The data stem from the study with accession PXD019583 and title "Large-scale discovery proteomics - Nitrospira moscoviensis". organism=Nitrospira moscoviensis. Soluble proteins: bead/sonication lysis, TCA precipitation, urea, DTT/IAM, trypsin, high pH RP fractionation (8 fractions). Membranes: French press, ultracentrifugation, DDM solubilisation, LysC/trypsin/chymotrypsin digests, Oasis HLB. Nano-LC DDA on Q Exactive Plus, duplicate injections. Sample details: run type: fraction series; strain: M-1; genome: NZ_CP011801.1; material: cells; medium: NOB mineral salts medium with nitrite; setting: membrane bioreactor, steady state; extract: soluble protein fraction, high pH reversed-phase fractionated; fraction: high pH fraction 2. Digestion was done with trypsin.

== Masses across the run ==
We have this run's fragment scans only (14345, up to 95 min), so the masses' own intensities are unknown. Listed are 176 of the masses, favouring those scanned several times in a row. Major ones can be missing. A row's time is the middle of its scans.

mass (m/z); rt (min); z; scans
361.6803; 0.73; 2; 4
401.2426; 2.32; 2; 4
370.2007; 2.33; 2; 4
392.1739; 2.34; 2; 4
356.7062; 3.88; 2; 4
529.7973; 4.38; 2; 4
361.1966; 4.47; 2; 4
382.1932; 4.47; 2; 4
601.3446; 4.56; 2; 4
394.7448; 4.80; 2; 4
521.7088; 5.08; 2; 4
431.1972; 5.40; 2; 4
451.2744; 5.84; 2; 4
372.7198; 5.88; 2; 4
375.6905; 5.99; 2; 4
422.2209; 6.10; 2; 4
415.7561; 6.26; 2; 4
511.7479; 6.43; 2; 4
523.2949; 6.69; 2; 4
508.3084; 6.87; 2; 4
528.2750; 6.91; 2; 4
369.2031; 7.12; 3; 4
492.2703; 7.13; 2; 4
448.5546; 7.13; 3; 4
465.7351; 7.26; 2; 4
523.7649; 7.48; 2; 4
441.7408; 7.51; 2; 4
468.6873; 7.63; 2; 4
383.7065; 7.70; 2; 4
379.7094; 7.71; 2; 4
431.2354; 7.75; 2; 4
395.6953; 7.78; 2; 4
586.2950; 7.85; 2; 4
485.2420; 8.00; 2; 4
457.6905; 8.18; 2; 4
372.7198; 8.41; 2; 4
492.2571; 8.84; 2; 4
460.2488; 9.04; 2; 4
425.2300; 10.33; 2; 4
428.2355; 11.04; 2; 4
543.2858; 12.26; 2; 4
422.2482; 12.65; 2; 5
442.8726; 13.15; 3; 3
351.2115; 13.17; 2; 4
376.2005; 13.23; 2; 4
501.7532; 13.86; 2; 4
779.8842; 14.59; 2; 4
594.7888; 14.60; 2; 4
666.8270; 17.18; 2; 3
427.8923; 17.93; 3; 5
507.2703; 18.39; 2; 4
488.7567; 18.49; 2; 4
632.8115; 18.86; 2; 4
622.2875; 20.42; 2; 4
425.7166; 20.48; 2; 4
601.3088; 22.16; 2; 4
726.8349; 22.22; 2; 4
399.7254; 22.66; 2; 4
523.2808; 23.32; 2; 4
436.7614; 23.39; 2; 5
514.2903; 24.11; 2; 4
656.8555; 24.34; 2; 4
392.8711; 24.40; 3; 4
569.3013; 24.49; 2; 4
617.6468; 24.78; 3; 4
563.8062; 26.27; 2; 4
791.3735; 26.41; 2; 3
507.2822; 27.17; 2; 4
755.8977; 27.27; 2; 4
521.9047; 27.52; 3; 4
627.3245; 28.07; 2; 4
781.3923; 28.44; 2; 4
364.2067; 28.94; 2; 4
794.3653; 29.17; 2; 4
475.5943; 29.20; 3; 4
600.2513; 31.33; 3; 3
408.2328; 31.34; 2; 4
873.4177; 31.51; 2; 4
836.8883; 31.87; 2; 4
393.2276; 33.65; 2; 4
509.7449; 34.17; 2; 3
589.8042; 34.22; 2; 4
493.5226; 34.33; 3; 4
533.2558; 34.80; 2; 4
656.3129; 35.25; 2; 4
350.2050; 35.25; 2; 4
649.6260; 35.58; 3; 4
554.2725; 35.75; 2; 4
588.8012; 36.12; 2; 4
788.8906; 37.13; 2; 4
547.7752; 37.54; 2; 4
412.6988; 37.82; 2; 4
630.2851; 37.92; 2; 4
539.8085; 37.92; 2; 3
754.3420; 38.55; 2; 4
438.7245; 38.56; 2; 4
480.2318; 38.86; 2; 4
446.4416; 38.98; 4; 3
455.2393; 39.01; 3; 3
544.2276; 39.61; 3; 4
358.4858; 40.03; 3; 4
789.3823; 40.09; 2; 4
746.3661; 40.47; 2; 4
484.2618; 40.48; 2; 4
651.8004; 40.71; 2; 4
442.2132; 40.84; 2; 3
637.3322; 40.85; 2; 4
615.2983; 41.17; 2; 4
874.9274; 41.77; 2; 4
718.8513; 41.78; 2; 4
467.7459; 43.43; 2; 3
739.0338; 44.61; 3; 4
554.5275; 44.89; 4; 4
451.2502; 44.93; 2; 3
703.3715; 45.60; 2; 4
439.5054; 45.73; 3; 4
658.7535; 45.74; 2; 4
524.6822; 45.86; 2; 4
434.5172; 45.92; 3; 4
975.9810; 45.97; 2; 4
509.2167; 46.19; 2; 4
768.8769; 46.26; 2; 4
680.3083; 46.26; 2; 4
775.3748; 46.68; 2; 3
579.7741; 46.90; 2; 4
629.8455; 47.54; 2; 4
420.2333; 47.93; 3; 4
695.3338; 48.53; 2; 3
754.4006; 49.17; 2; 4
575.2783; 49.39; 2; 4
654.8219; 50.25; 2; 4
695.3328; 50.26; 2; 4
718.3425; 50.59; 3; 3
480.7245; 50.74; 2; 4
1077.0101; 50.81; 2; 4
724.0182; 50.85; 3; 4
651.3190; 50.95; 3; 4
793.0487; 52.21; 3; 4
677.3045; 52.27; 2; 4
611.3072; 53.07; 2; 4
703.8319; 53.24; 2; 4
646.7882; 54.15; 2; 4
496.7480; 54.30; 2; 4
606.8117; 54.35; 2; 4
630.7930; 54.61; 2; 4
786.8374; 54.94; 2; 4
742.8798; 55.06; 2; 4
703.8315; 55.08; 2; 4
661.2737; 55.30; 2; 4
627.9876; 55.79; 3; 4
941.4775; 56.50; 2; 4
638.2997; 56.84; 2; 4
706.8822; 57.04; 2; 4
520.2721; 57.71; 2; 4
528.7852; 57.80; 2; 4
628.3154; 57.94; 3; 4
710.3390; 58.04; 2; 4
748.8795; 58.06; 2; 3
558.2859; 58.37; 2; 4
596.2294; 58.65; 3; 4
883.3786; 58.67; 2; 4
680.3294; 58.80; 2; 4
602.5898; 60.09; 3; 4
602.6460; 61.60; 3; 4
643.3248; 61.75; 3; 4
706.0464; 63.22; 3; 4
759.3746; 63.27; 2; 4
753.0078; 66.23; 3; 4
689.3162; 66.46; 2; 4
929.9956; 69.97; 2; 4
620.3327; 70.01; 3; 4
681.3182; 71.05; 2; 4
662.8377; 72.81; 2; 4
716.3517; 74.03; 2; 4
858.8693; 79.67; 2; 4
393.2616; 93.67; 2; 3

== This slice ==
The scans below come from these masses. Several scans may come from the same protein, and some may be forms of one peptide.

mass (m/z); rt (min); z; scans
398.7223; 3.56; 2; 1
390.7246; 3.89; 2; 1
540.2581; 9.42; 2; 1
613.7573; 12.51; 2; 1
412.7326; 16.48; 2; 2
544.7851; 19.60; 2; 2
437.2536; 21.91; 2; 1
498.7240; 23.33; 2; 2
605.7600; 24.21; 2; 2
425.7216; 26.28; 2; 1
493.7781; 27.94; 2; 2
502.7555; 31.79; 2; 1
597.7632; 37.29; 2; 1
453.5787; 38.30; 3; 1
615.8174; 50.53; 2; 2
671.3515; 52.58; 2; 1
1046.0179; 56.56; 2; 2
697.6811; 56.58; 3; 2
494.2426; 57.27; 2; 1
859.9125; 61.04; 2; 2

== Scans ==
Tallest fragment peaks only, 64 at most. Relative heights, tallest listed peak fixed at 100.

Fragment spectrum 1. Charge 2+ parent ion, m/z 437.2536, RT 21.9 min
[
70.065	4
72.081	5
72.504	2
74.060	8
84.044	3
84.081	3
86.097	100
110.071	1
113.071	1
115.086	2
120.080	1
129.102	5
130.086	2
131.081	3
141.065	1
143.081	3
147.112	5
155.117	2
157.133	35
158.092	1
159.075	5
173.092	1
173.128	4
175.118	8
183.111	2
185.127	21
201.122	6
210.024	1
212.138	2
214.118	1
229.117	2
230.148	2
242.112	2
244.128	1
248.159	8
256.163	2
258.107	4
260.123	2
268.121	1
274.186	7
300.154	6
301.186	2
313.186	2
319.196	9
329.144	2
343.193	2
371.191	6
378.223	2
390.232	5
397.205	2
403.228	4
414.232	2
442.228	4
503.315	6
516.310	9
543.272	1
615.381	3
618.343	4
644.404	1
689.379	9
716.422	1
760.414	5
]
Proposed sequence: LAADLAATK, probability 99%
Explained peaks: 74.06 is immonium T, 84.08 is immonium K-NH3, 86.10 is immonium L/I, 115.09 is int(AA-CO), 129.10 is y1-H2O, 130.09 is y1-NH3, 143.08 is int(AA), 147.11 is y1, 157.13 is a2, 173.09 is int(AT), 185.13 is b2, 201.12 is int(DL-CO), 229.12 is int(DL), 230.15 is y2-H2O, 244.13 is int(AAT), 248.16 is y2, 256.16 is b3, 258.11 is int(AAD), 300.15 is int(ADL), 301.19 is y3-H2O, 319.20 is y3, 343.19 is a4, 371.19 is b4, 390.23 is y4, 503.32 is y5, 618.34 is y6, 689.38 is y7, 760.41 is y8

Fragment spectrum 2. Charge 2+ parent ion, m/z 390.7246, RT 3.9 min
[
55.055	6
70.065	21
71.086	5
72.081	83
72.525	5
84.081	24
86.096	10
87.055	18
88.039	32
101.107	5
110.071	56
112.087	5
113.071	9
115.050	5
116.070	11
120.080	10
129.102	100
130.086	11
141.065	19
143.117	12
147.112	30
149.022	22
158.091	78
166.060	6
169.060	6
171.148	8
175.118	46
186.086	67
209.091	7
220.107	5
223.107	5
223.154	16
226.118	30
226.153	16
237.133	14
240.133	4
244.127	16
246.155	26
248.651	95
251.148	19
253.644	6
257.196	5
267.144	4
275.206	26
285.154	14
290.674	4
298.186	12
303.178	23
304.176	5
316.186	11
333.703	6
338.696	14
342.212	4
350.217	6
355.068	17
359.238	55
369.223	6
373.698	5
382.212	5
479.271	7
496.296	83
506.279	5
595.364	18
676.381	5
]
Proposed sequence: NAVHIAR, probability 99%
Explained peaks: 72.08 is immonium V, 86.10 is immonium L/I, 87.06 is a1, 110.07 is immonium H, 112.09 is immonium R-NH3, 158.09 is a2, 169.06 is b2-NH3, 175.12 is y1, 186.09 is b2, 223.15 is int(HI-CO), 237.13 is int(VH), 246.16 is y2, 248.65 is y4^2+, 251.15 is int(HI), 267.14 is b3-H2O, 285.15 is b3, 298.19 is y5^2+, 333.70 is y6^2+, 342.21 is y3-NH3, 350.22 is int(VHI), 359.24 is y3, 382.21 is precursor-NH3^2+, 479.27 is y4-NH3, 496.30 is y4, 595.36 is y5

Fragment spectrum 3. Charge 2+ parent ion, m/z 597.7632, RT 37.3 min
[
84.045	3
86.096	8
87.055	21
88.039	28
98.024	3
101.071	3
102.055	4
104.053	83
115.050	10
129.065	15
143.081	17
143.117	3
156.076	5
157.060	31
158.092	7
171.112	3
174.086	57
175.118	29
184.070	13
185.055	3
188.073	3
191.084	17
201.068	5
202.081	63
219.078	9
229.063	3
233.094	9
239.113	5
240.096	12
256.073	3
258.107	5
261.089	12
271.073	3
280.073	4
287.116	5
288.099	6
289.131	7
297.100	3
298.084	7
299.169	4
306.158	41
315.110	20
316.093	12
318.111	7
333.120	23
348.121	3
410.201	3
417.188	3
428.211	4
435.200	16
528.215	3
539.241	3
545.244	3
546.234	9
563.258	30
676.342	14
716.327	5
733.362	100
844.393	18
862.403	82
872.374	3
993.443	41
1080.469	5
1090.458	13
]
Proposed sequence: NSMEGLQEMR, probability 99%
Explained peaks: 84.05 is immonium E-H2O, 86.10 is immonium L/I, 87.06 is a1, 101.07 is immonium Q, 102.06 is immonium E, 104.05 is immonium M, 143.12 is int(GL-CO), 158.09 is y1-NH3, 171.11 is int(GL), 174.09 is a2, 175.12 is y1, 184.07 is b2-H2O, 185.06 is b2-NH3, 191.08 is int(SM-CO), 201.07 is int(SM-H2O), 202.08 is b2, 219.08 is int(SM), 233.09 is int(ME-CO), 240.10 is int(QE-H2O), 258.11 is int(QE), 261.09 is int(ME), 289.13 is y2-NH3, 299.17 is int(GLQ), 306.16 is y2, 315.11 is b3-H2O, 316.09 is b3-NH3, 318.11 is int(MEG), 333.12 is b3, 348.12 is int(SME), 417.19 is y3-H2O, 428.21 is int(EGLQ), 435.20 is y3, 545.24 is y4-H2O, 546.23 is y4-NH3, 563.26 is y4, 676.34 is y5, 733.36 is y6, 844.39 is y7-H2O, 862.40 is y7, 993.44 is y8, 1080.47 is y9

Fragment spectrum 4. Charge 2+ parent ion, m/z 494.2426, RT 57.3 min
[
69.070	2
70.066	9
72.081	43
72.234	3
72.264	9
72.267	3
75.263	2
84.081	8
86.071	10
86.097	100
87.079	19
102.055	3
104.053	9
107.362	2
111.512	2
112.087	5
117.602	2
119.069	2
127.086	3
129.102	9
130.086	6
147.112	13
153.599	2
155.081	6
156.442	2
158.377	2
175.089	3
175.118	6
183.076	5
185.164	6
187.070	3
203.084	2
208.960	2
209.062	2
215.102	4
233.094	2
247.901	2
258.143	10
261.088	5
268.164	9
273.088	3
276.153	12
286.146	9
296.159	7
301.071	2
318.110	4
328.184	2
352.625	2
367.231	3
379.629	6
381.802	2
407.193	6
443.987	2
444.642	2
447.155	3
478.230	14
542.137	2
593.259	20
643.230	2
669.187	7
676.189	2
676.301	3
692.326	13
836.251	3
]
Proposed sequence: [Gln->pyro-Glu]-QAIVDAMEK, probability 99%
Explained peaks: 72.08 is immonium V, 84.08 is immonium K-NH3, 86.10 is immonium L/I, 102.06 is immonium E, 104.05 is immonium M, 129.10 is y1-H2O, 130.09 is y1-NH3, 147.11 is y1, 155.08 is a2, 175.09 is int(AM-CO), 183.08 is b2, 187.07 is int(DA), 203.08 is int(AM), 215.10 is int(VD), 233.09 is int(ME-CO), 258.14 is y2-H2O, 261.09 is int(ME), 268.16 is a3, 276.15 is y2, 296.16 is b3, 318.11 is int(DAM), 328.18 is int(IVD), 407.19 is y3, 447.16 is int(DAME), 478.23 is y4, 593.26 is y5, 692.33 is y6

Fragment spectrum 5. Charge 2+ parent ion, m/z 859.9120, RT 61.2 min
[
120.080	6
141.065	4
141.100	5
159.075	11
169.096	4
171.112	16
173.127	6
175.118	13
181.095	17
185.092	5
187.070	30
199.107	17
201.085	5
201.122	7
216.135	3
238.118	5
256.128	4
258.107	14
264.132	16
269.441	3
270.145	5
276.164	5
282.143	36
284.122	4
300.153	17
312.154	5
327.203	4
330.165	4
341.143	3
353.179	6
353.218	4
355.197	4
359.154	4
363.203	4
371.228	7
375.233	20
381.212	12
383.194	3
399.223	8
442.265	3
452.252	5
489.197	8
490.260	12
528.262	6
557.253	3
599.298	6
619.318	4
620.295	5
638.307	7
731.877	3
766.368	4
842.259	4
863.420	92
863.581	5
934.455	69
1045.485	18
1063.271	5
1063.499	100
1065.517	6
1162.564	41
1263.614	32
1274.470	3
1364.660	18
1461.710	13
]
Proposed sequence: GEAPTTVEAPFEDVTR, probability 99%
Explained peaks: 120.08 is immonium F, 141.10 is int(AP-CO), 159.08 is a2, 169.10 is int(AP), 171.11 is int(PT-CO), 173.13 is int(TV-CO), 175.12 is y1, 181.10 is int(PT-H2O), 187.07 is b2, 199.11 is int(PT), 201.09 is int(EA), 201.12 is int(TV), 258.11 is b3, 270.15 is int(APT), 276.16 is y2, 282.14 is int(PTT-H2O), 300.15 is int(PTT), 312.15 is int(TVE-H2O), 330.17 is int(TVE), 375.23 is y3, 399.22 is int(PTTV), 489.20 is int(PFED), 490.26 is y4, 528.26 is int(PTTVE), 557.25 is b6, 599.30 is int(PTTVEA), 638.31 is b7-H2O, 766.37 is y6, 863.42 is y7, 934.46 is y8, 1045.49 is y9-H2O, 1063.50 is y9, 1162.56 is y10, 1263.61 is y11, 1364.66 is y12, 1461.71 is y13

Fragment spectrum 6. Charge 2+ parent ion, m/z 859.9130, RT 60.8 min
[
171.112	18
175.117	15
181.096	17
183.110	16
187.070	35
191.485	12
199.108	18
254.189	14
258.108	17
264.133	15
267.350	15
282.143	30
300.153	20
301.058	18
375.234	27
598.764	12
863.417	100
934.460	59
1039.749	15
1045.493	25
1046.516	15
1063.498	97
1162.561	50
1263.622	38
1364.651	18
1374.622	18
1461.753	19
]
The same precursor as scan 5 and at about the same time. Recurring here: scan 5's y1, y3, y7, y8, y9, y10, y11 and y12.
Proposed sequence: GEAPTTVEAPFEDVTR, probability 99%
Explained peaks: 171.11 is int(PT-CO), 175.12 is y1, 181.10 is int(PT-H2O), 187.07 is b2, 199.11 is int(PT), 258.11 is b3, 282.14 is int(PTT-H2O), 300.15 is int(PTT), 375.23 is y3, 863.42 is y7, 934.46 is y8, 1045.49 is y9-H2O, 1063.50 is y9, 1162.56 is y10, 1263.62 is y11, 1364.65 is y12

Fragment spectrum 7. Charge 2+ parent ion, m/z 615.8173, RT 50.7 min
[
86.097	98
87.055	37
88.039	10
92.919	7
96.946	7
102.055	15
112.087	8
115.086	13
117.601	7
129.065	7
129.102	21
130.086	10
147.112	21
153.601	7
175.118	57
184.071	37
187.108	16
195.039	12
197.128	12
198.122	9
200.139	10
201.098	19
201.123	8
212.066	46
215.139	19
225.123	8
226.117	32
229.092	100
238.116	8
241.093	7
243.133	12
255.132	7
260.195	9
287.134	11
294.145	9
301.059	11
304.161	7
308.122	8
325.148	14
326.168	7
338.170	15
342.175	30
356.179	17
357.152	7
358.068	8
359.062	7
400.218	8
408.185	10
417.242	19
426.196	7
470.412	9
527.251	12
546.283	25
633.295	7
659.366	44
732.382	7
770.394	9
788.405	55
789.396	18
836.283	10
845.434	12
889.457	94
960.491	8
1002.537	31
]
Proposed sequence: NNLTELELER, probability 99%
Explained peaks: 86.10 is immonium L/I, 87.06 is a1, 102.06 is immonium E, 112.09 is immonium R-NH3, 175.12 is y1, 197.13 is int(LT-H2O), 201.10 is a2, 212.07 is b2-NH3, 215.14 is int(LT), 225.12 is int(EL-H2O), 229.09 is b2, 243.13 is int(EL), 287.13 is y2-NH3, 304.16 is y2, 325.15 is b3-NH3, 342.18 is b3, 400.22 is y3-NH3, 417.24 is y3, 426.20 is b4-NH3, 546.28 is y4, 659.37 is y5, 770.39 is y6-H2O, 788.41 is y6, 889.46 is y7, 1002.54 is y8

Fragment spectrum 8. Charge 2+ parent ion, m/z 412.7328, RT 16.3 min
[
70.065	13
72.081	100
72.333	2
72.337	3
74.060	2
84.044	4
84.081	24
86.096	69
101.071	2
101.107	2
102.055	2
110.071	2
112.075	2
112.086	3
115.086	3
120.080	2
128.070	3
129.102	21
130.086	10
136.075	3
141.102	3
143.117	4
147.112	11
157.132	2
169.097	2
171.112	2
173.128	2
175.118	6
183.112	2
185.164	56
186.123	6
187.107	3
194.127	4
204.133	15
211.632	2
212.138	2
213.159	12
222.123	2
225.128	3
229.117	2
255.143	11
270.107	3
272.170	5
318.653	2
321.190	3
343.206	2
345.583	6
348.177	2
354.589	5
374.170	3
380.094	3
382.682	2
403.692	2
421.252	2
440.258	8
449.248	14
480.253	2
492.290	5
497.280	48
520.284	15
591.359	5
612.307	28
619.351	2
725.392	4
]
Proposed sequence: VLDGPAPR, probability 90%
Explained peaks: 70.07 is immonium P, 72.08 is immonium V, 86.10 is immonium L/I, 112.09 is immonium R-NH3, 141.10 is int(PA-CO), 169.10 is int(PA), 175.12 is y1, 185.16 is a2, 213.16 is b2, 229.12 is int(LD), 255.14 is y2-NH3, 270.11 is int(DGP), 272.17 is y2, 343.21 is y3, 440.26 is y4, 480.25 is y5-NH3, 497.28 is y5, 612.31 is y6, 725.39 is y7

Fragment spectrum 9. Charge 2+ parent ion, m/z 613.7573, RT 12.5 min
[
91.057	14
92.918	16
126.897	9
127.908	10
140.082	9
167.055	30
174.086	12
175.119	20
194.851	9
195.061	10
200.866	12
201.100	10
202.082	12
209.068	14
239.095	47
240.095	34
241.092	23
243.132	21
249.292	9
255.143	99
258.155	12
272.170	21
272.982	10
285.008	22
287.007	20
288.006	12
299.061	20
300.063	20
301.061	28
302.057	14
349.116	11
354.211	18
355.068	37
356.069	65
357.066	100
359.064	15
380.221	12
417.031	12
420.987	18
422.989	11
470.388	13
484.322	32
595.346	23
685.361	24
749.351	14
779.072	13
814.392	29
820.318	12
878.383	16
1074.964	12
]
Proposed sequence: NSM[Oxidation]EGLQEM[Oxidation]R, probability 90%
Explained peaks: 174.09 is a2, 175.12 is y1, 202.08 is b2, 258.16 is y2-CH4SO, 349.12 is b3, 685.36 is y6-CH4SO, 749.35 is y6

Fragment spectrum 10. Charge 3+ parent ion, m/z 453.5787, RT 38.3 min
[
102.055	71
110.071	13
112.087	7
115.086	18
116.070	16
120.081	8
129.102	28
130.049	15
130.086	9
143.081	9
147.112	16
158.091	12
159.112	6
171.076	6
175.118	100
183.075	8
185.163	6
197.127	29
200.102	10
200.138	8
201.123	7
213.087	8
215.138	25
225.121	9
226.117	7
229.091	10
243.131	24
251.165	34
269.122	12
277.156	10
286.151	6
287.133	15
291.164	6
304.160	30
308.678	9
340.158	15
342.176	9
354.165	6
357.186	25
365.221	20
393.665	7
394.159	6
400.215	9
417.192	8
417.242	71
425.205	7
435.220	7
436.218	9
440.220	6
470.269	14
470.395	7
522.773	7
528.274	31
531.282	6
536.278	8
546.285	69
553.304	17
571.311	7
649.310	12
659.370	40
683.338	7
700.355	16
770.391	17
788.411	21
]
Compared with scan 7, the neutral mass is about 128.09 Da heavier. Recurring here: scan 7's y1, y2, y3, y4, y5 and y6. Shifted by that mass: that scan's b2 to 357.19 (b3 here), b3 to 470.27 (b4 here).
Proposed sequence: KNNLTELELER, probability 99%
Explained peaks: 102.06 is immonium E, 112.09 is immonium R-NH3, 158.09 is y1-NH3, 175.12 is y1, 197.13 is int(LT-H2O), 215.14 is int(LT), 225.12 is int(EL-H2O), 226.12 is b2-NH3, 229.09 is int(NN), 243.13 is int(EL), 277.16 is b5-H2O^2+, 286.15 is y2-H2O, 287.13 is y2-NH3, 304.16 is y2, 340.16 is b3-NH3, 342.18 is int(NNL), 357.19 is b3, 400.22 is y3-NH3, 417.24 is y3, 470.27 is b4, 528.27 is y4-H2O, 546.29 is y4, 553.30 is b5-H2O, 571.31 is b5, 659.37 is y5, 683.34 is b6-NH3, 700.36 is b6, 788.41 is y6

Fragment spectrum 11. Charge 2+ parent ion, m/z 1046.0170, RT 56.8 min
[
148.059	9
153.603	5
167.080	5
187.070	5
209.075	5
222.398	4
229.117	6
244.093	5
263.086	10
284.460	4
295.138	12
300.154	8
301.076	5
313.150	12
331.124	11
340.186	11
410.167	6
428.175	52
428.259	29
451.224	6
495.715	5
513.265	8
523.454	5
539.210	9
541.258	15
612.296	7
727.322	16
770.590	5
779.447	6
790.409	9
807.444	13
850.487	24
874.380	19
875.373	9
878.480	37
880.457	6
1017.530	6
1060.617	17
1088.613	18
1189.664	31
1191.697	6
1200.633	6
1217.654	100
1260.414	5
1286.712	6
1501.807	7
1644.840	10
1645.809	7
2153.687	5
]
Proposed sequence: LSARPPGQAPLEPSQDLADE, probability 90%
Explained peaks: 148.06 is y1, 187.07 is int(AD), 229.12 is int(DL), 244.09 is int(QD), 263.09 is y2, 295.14 is int(PSQ-H2O), 300.15 is int(DLA), 313.15 is int(PSQ), 331.12 is int(SQD), 340.19 is int(PLE), 428.18 is int(PSQD), 428.26 is b4, 451.22 is int(PPGQA), 541.26 is int(PSQDL), 612.30 is int(PSQDLA), 779.45 is a8, 790.41 is b8-NH3, 807.44 is b8, 850.49 is a9, 874.38 is y8, 878.48 is b9, 1060.62 is a11, 1088.61 is b11, 1189.66 is a12, 1200.63 is b12-NH3, 1217.65 is b12, 1644.84 is b16

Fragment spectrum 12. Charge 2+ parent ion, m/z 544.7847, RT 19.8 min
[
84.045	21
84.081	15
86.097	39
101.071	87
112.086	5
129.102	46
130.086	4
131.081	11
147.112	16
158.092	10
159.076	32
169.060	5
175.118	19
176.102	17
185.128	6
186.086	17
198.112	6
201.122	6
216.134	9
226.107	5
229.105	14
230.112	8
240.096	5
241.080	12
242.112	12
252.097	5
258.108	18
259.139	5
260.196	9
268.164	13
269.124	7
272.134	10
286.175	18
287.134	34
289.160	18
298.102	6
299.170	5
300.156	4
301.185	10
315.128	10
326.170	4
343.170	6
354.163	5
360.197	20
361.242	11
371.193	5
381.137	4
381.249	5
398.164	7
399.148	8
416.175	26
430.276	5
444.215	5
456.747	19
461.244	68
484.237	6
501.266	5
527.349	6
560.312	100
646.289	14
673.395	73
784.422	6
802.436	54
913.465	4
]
Proposed sequence: TGQEIVTAGGR, probability 99%
Explained peaks: 84.05 is immonium E-H2O, 86.10 is immonium L/I, 101.07 is immonium Q, 112.09 is immonium R-NH3, 131.08 is a2, 158.09 is y1-NH3, 159.08 is b2, 175.12 is y1, 186.09 is int(GQ), 201.12 is int(VT), 230.11 is int(TAG), 240.10 is int(QE-H2O), 258.11 is int(QE), 259.14 is a3, 269.12 is b3-H2O, 272.13 is y3-NH3, 287.13 is b3, 289.16 is y3, 315.13 is int(GQE), 343.17 is y4-NH3, 360.20 is y4, 371.19 is int(QEI), 398.16 is b4-H2O, 399.15 is b4-NH3, 416.18 is b4, 444.22 is y5-NH3, 456.75 is y9-H2O^2+, 461.24 is y5, 560.31 is y6, 673.40 is y7, 784.42 is y8-H2O, 802.44 is y8, 913.47 is y9-NH3

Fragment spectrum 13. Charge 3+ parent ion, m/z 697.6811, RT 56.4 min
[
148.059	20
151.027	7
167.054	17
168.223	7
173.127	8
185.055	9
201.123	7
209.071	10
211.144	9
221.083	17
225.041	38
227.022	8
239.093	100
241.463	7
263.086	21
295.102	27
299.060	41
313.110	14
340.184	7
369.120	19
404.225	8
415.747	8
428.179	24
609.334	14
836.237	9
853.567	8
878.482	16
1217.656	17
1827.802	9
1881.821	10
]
The same neutral mass as scan 11, at another charge and at about the same time. The peaks in common include scan 11's b9, b12, y1 and y2.
Proposed sequence: LSARPPGQAPLEPSQDLADE, probability 90%
Explained peaks: 148.06 is y1, 173.13 is a2, 201.12 is b2, 263.09 is y2, 340.18 is int(PLE), 404.23 is b8^2+, 428.18 is int(PSQD), 609.33 is b12^2+, 878.48 is b9, 1217.66 is b12

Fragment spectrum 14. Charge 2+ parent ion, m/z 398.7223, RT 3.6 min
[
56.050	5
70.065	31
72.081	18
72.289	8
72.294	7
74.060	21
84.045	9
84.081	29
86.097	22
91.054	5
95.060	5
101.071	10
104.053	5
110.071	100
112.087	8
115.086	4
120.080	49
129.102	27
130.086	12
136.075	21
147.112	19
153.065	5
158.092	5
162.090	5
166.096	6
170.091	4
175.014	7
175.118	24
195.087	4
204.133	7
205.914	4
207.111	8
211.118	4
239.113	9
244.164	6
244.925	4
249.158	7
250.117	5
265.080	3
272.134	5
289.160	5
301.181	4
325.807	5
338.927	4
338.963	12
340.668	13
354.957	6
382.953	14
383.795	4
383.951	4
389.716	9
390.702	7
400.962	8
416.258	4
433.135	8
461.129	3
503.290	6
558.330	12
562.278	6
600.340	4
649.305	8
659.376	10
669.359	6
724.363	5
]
Proposed sequence: HTGLVNR, probability 50%
Explained peaks: 72.08 is immonium V, 74.06 is immonium T, 86.10 is immonium L/I, 110.07 is immonium H, 112.09 is immonium R-NH3, 158.09 is y1-NH3, 175.12 is y1, 211.12 is a2, 239.11 is b2, 272.13 is y2-NH3, 289.16 is y2, 389.72 is precursor-H2O^2+, 558.33 is y5, 659.38 is y6

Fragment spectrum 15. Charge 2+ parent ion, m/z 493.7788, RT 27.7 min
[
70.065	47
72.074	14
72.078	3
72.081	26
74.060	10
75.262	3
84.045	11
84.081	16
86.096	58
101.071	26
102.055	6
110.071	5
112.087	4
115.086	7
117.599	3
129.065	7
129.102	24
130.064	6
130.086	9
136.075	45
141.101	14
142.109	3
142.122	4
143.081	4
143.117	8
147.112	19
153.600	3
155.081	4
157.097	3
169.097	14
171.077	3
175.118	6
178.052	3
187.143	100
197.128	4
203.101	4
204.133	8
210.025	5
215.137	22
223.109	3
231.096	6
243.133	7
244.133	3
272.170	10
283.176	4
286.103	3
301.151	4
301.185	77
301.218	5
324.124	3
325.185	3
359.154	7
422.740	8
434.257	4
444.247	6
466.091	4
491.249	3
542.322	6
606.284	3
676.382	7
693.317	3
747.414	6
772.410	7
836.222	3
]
Proposed sequence: TITEAGIPGK, probability 95%
Explained peaks: 70.07 is immonium P, 74.06 is a1, 84.05 is immonium E-H2O, 84.08 is immonium K-NH3, 86.10 is immonium L/I, 101.07 is int(AG-CO), 102.06 is immonium E, 129.07 is int(AG), 129.10 is y1-H2O, 130.09 is y1-NH3, 147.11 is y1, 155.08 is int(PG), 187.14 is a2, 197.13 is b2-H2O, 203.10 is int(TE-CO), 204.13 is y2, 215.14 is b2, 231.10 is int(TE), 283.18 is y3-H2O, 301.19 is y3, 325.19 is int(GIPG), 359.15 is int(TEAG), 542.32 is y6, 772.41 is y8

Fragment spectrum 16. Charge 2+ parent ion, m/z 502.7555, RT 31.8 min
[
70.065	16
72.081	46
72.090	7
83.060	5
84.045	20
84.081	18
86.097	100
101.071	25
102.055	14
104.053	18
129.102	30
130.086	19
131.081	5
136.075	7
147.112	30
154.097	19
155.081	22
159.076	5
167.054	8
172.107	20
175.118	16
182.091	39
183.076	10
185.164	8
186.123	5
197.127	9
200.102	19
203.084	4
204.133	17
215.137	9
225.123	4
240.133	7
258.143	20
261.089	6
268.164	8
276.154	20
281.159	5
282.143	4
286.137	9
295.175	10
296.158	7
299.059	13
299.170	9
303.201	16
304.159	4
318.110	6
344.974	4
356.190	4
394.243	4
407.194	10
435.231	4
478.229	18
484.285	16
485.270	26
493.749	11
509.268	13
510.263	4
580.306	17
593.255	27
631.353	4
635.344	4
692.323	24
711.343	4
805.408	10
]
Relative to scan 4, this peptide measures about 17.03 Da heavier. Shared peaks include scan 4's y1, y2, y3, y4, y5 and y6. Shifted by that mass: that scan's b2 to 200.10.
Proposed sequence: QAIVDAMEK, probability 99%
Explained peaks: 72.08 is immonium V, 84.05 is immonium E-H2O, 84.08 is immonium K-NH3, 86.10 is immonium L/I, 101.07 is a1, 102.06 is immonium E, 104.05 is immonium M, 129.10 is y1-H2O, 130.09 is y1-NH3, 147.11 is y1, 172.11 is a2, 182.09 is b2-H2O, 183.08 is b2-NH3, 200.10 is b2, 203.08 is int(AM), 258.14 is y2-H2O, 261.09 is int(ME), 276.15 is y2, 286.14 is int(VDA), 295.18 is b3-H2O, 296.16 is b3-NH3, 318.11 is int(DAM), 394.24 is b4-H2O, 407.19 is y3, 478.23 is y4, 493.75 is precursor-H2O^2+, 509.27 is b5-H2O, 580.31 is b6-H2O, 593.26 is y5, 692.32 is y6, 711.34 is b7-H2O, 805.41 is y7

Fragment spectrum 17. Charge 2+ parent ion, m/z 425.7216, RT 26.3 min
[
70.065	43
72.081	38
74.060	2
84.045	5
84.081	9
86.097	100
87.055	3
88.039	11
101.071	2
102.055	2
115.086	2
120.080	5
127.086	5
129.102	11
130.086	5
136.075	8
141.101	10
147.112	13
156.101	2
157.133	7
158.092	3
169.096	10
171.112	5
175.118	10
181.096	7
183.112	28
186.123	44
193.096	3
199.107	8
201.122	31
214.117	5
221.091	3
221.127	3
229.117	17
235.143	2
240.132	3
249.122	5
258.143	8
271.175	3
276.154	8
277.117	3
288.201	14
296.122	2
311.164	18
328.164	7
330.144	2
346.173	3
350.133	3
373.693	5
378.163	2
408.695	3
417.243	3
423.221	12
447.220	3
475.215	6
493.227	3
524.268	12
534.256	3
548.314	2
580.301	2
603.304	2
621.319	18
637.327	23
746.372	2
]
Proposed sequence: NVGYELR, probability 90%; else LDPTFEK via the M+1 peak, probability 5%
The evidence is split between these peptides.
Explained peaks, assuming the first: 72.08 is immonium V, 84.05 is immonium E-H2O, 86.10 is immonium L/I, 87.06 is a1, 102.06 is immonium E, 136.08 is immonium Y, 158.09 is y1-NH3, 175.12 is y1, 186.12 is a2, 214.12 is b2, 271.18 is y2-NH3, 288.20 is y2, 350.13 is int(GYE), 417.24 is y3, 580.30 is y4, 637.33 is y5

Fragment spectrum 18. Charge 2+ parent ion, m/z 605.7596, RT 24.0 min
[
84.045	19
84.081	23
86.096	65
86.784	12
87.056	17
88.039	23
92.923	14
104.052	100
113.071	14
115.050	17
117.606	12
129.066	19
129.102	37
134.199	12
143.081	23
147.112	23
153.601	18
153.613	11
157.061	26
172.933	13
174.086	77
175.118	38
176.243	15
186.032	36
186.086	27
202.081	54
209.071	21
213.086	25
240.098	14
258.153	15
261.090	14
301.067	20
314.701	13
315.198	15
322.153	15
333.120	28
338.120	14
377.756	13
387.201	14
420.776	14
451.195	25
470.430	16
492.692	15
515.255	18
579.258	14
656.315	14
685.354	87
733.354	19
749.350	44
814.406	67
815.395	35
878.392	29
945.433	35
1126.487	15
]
Relative to scan 9, this peptide measures about 16.00 Da lighter. Recurring here: scan 9's b2, y1 and y6. Moved by the same mass: that scan's b3 to 333.12.
Proposed sequence: NSMEGLQEM[Oxidation]R, probability 99%
Explained peaks: 84.05 is immonium E-H2O, 86.10 is immonium L/I, 87.06 is a1, 104.05 is immonium M, 174.09 is a2, 175.12 is y1, 202.08 is b2, 258.15 is y2-CH4SO, 322.15 is y2, 333.12 is b3, 451.20 is y3, 515.26 is y4-CH4SO, 579.26 is y4, 685.35 is y6-CH4SO, 749.35 is y6, 814.41 is y7-CH4SO, 878.39 is y7, 945.43 is y8-CH4SO

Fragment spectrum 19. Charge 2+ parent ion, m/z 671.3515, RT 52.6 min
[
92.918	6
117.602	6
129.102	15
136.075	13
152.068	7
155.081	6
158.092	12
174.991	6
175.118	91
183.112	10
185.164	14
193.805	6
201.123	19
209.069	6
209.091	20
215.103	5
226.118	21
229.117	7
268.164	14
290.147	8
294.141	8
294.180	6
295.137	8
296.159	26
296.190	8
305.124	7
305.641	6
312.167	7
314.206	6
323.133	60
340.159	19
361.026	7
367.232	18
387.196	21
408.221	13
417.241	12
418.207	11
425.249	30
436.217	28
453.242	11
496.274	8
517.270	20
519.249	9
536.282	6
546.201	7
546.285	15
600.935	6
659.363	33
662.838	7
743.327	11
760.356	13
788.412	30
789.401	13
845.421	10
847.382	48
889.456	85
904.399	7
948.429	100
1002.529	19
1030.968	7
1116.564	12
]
Against scan 10, this peptide measures about 17.03 Da lighter. Recurring here: that scan's y1, y3, y4, y5 and y6. Shifted by that mass: that scan's b3 to 340.16, b4 to 453.24.
Proposed sequence: KN[Ammonia-loss]NLTELELER, probability 65%
Explained peaks: 158.09 is y1-NH3, 175.12 is y1, 209.09 is b2-NH3, 226.12 is b2, 312.17 is a3, 323.13 is b3-NH3, 340.16 is b3, 417.24 is y3, 425.25 is a4, 436.22 is b4-NH3, 453.24 is b4, 536.28 is b5-H2O, 546.29 is y4, 659.36 is y5, 662.84 is precursor-NH3^2+, 788.41 is y6, 889.46 is y7, 1002.53 is y8

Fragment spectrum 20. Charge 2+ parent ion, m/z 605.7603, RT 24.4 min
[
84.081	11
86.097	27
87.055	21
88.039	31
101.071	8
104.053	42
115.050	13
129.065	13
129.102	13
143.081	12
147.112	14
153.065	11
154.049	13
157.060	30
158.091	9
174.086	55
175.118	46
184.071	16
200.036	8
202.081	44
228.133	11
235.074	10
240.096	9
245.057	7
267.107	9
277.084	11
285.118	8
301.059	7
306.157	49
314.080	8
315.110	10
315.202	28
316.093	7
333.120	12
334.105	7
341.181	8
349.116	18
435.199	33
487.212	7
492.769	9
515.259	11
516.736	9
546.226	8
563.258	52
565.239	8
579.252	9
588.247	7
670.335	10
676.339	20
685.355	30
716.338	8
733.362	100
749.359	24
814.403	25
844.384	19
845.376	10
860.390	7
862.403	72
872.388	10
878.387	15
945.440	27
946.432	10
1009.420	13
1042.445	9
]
Against scan 9, the neutral mass is about 15.99 Da lighter. Shared peaks include scan 9's b2, b3 and y1. Moved by the same mass: scan 9's y6 to 733.36.
Proposed sequence: NSM[Oxidation]EGLQEMR, probability 99%
Explained peaks: 86.10 is immonium L/I, 87.06 is a1, 101.07 is immonium Q, 104.05 is immonium M, 158.09 is y1-NH3, 174.09 is a2, 175.12 is y1, 184.07 is b2-H2O, 202.08 is b2, 235.07 is int(SM[Oxidation]), 277.08 is int(M[Oxidation]E), 285.12 is b3-CH4SO, 306.16 is y2, 316.09 is int(M[Oxidation]EG-H2O), 334.11 is int(M[Oxidation]EG), 349.12 is b3, 435.20 is y3, 546.23 is y4-NH3, 563.26 is y4, 676.34 is y5, 716.34 is y6-NH3, 733.36 is y6, 845.38 is y7-NH3, 862.40 is y7, 945.44 is y8-CH4SO

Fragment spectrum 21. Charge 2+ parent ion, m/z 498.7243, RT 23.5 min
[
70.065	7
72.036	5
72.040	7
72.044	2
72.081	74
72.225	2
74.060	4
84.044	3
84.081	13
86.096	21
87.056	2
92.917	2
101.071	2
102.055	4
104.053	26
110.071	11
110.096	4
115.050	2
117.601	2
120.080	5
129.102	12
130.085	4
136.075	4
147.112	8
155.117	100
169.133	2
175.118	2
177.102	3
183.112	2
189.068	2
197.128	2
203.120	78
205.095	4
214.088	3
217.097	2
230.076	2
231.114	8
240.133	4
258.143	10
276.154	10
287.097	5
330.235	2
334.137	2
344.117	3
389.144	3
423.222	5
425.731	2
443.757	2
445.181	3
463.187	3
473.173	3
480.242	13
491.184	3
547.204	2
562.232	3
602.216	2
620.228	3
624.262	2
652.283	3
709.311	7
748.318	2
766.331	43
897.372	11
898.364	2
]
Proposed sequence: VMGGGDGFEK, probability 99%
Explained peaks: 72.08 is immonium V, 84.04 is immonium E-H2O, 84.08 is immonium K-NH3, 87.06 is int(GG-CO), 102.06 is immonium E, 104.05 is immonium M, 115.05 is int(GG), 120.08 is immonium F, 129.10 is y1-H2O, 130.09 is y1-NH3, 147.11 is y1, 177.10 is int(GF-CO), 189.07 is int(MG), 203.12 is a2, 205.10 is int(GF), 230.08 is int(GGD), 231.11 is b2, 258.14 is y2-H2O, 276.15 is y2, 287.10 is int(GGGD), 334.14 is int(GFE), 423.22 is y3, 480.24 is y4, 652.28 is y6, 709.31 is y7, 748.32 is y8-H2O, 766.33 is y8, 897.37 is y9

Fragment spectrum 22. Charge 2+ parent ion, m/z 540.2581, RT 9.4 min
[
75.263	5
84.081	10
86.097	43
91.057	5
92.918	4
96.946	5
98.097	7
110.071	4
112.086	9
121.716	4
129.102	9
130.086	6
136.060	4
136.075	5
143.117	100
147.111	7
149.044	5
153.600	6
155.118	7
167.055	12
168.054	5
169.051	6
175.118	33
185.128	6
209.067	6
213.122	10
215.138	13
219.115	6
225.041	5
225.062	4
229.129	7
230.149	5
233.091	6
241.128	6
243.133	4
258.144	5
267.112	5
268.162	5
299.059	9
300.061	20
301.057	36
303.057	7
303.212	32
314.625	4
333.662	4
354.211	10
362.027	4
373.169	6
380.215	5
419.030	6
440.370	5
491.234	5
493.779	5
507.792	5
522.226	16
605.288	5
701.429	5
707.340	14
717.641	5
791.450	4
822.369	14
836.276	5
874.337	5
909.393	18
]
Proposed sequence: unidentified

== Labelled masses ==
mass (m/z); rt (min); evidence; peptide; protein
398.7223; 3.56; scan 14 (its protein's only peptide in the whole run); HTGLVNR (uncertain); glnEb, if the peptide is right (rests on one peptide)
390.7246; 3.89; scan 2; NAVHIAR; porB
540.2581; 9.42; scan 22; unknown; -
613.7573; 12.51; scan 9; NSM[Oxidation]EGLQEM[Oxidation]R; porB
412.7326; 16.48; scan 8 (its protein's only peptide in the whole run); VLDGPAPR; Putative Quinol-cytochrome c reductase, FeS subunit, modulated with PRC-barrel (Modular protein) (A0A0K2G8A8) (rests on one peptide)
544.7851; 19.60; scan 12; TGQEIVTAGGR; purD
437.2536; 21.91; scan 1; LAADLAATK; Putative Outer membrane protein, OmpA/MotB family (A0A0K2G6R5)
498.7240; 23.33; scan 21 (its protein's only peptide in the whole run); VMGGGDGFEK; Uncharacterized protein (A0A0K2G6M2) (rests on one peptide)
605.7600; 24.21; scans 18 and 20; NSM[Oxidation]EGLQEMR; porB
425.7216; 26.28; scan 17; NVGYELR; pfp
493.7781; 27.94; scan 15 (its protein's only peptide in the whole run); TITEAGIPGK; nnr (rests on one peptide)
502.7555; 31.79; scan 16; QAIVDAMEK; purD
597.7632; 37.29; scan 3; NSMEGLQEMR; porB
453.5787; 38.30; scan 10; KNNLTELELER; accB
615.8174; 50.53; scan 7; NNLTELELER; accB
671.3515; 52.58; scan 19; KN[Ammonia-loss]NLTELELER (uncertain); accB, if the peptide is right
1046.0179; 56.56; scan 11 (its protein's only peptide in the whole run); LSARPPGQAPLEPSQDLADE; Lipopolysaccharide assembly protein A domain-containing protein (A0A0K2GJP5) (rests on one peptide)
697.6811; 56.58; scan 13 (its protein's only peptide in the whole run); LSARPPGQAPLEPSQDLADE; Lipopolysaccharide assembly protein A domain-containing protein (A0A0K2GJP5) (rests on one peptide)
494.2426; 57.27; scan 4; [Gln->pyro-Glu]-QAIVDAMEK; purD
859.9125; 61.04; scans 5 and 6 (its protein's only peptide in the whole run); GEAPTTVEAPFEDVTR; Methylaspartate mutase (A0A0K2GFF6) (rests on one peptide)

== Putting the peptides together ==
- Scans 2, 3, 9, 18 and 20: 2 peptides of Pyruvate:ferredoxin oxidoreductase, beta subunit (porB, A0A0K2G8G1). These scans cover residues 221-227 and 247-256 of its 302 residues.
- Scans 4, 12 and 16: 2 peptides of Phosphoribosylamine--glycine ligase (purD, A0A0K2GC88). These scans cover residues 164-172 and 369-379 of its 424 residues.
- Scans 7 and 10: 2 peptides of Biotin carboxyl carrier protein of acetyl-CoA carboxylase (accB, A0A0K2GC14). These scans cover residues 50-60 of its 189 residues. Scan 19 may belong here too.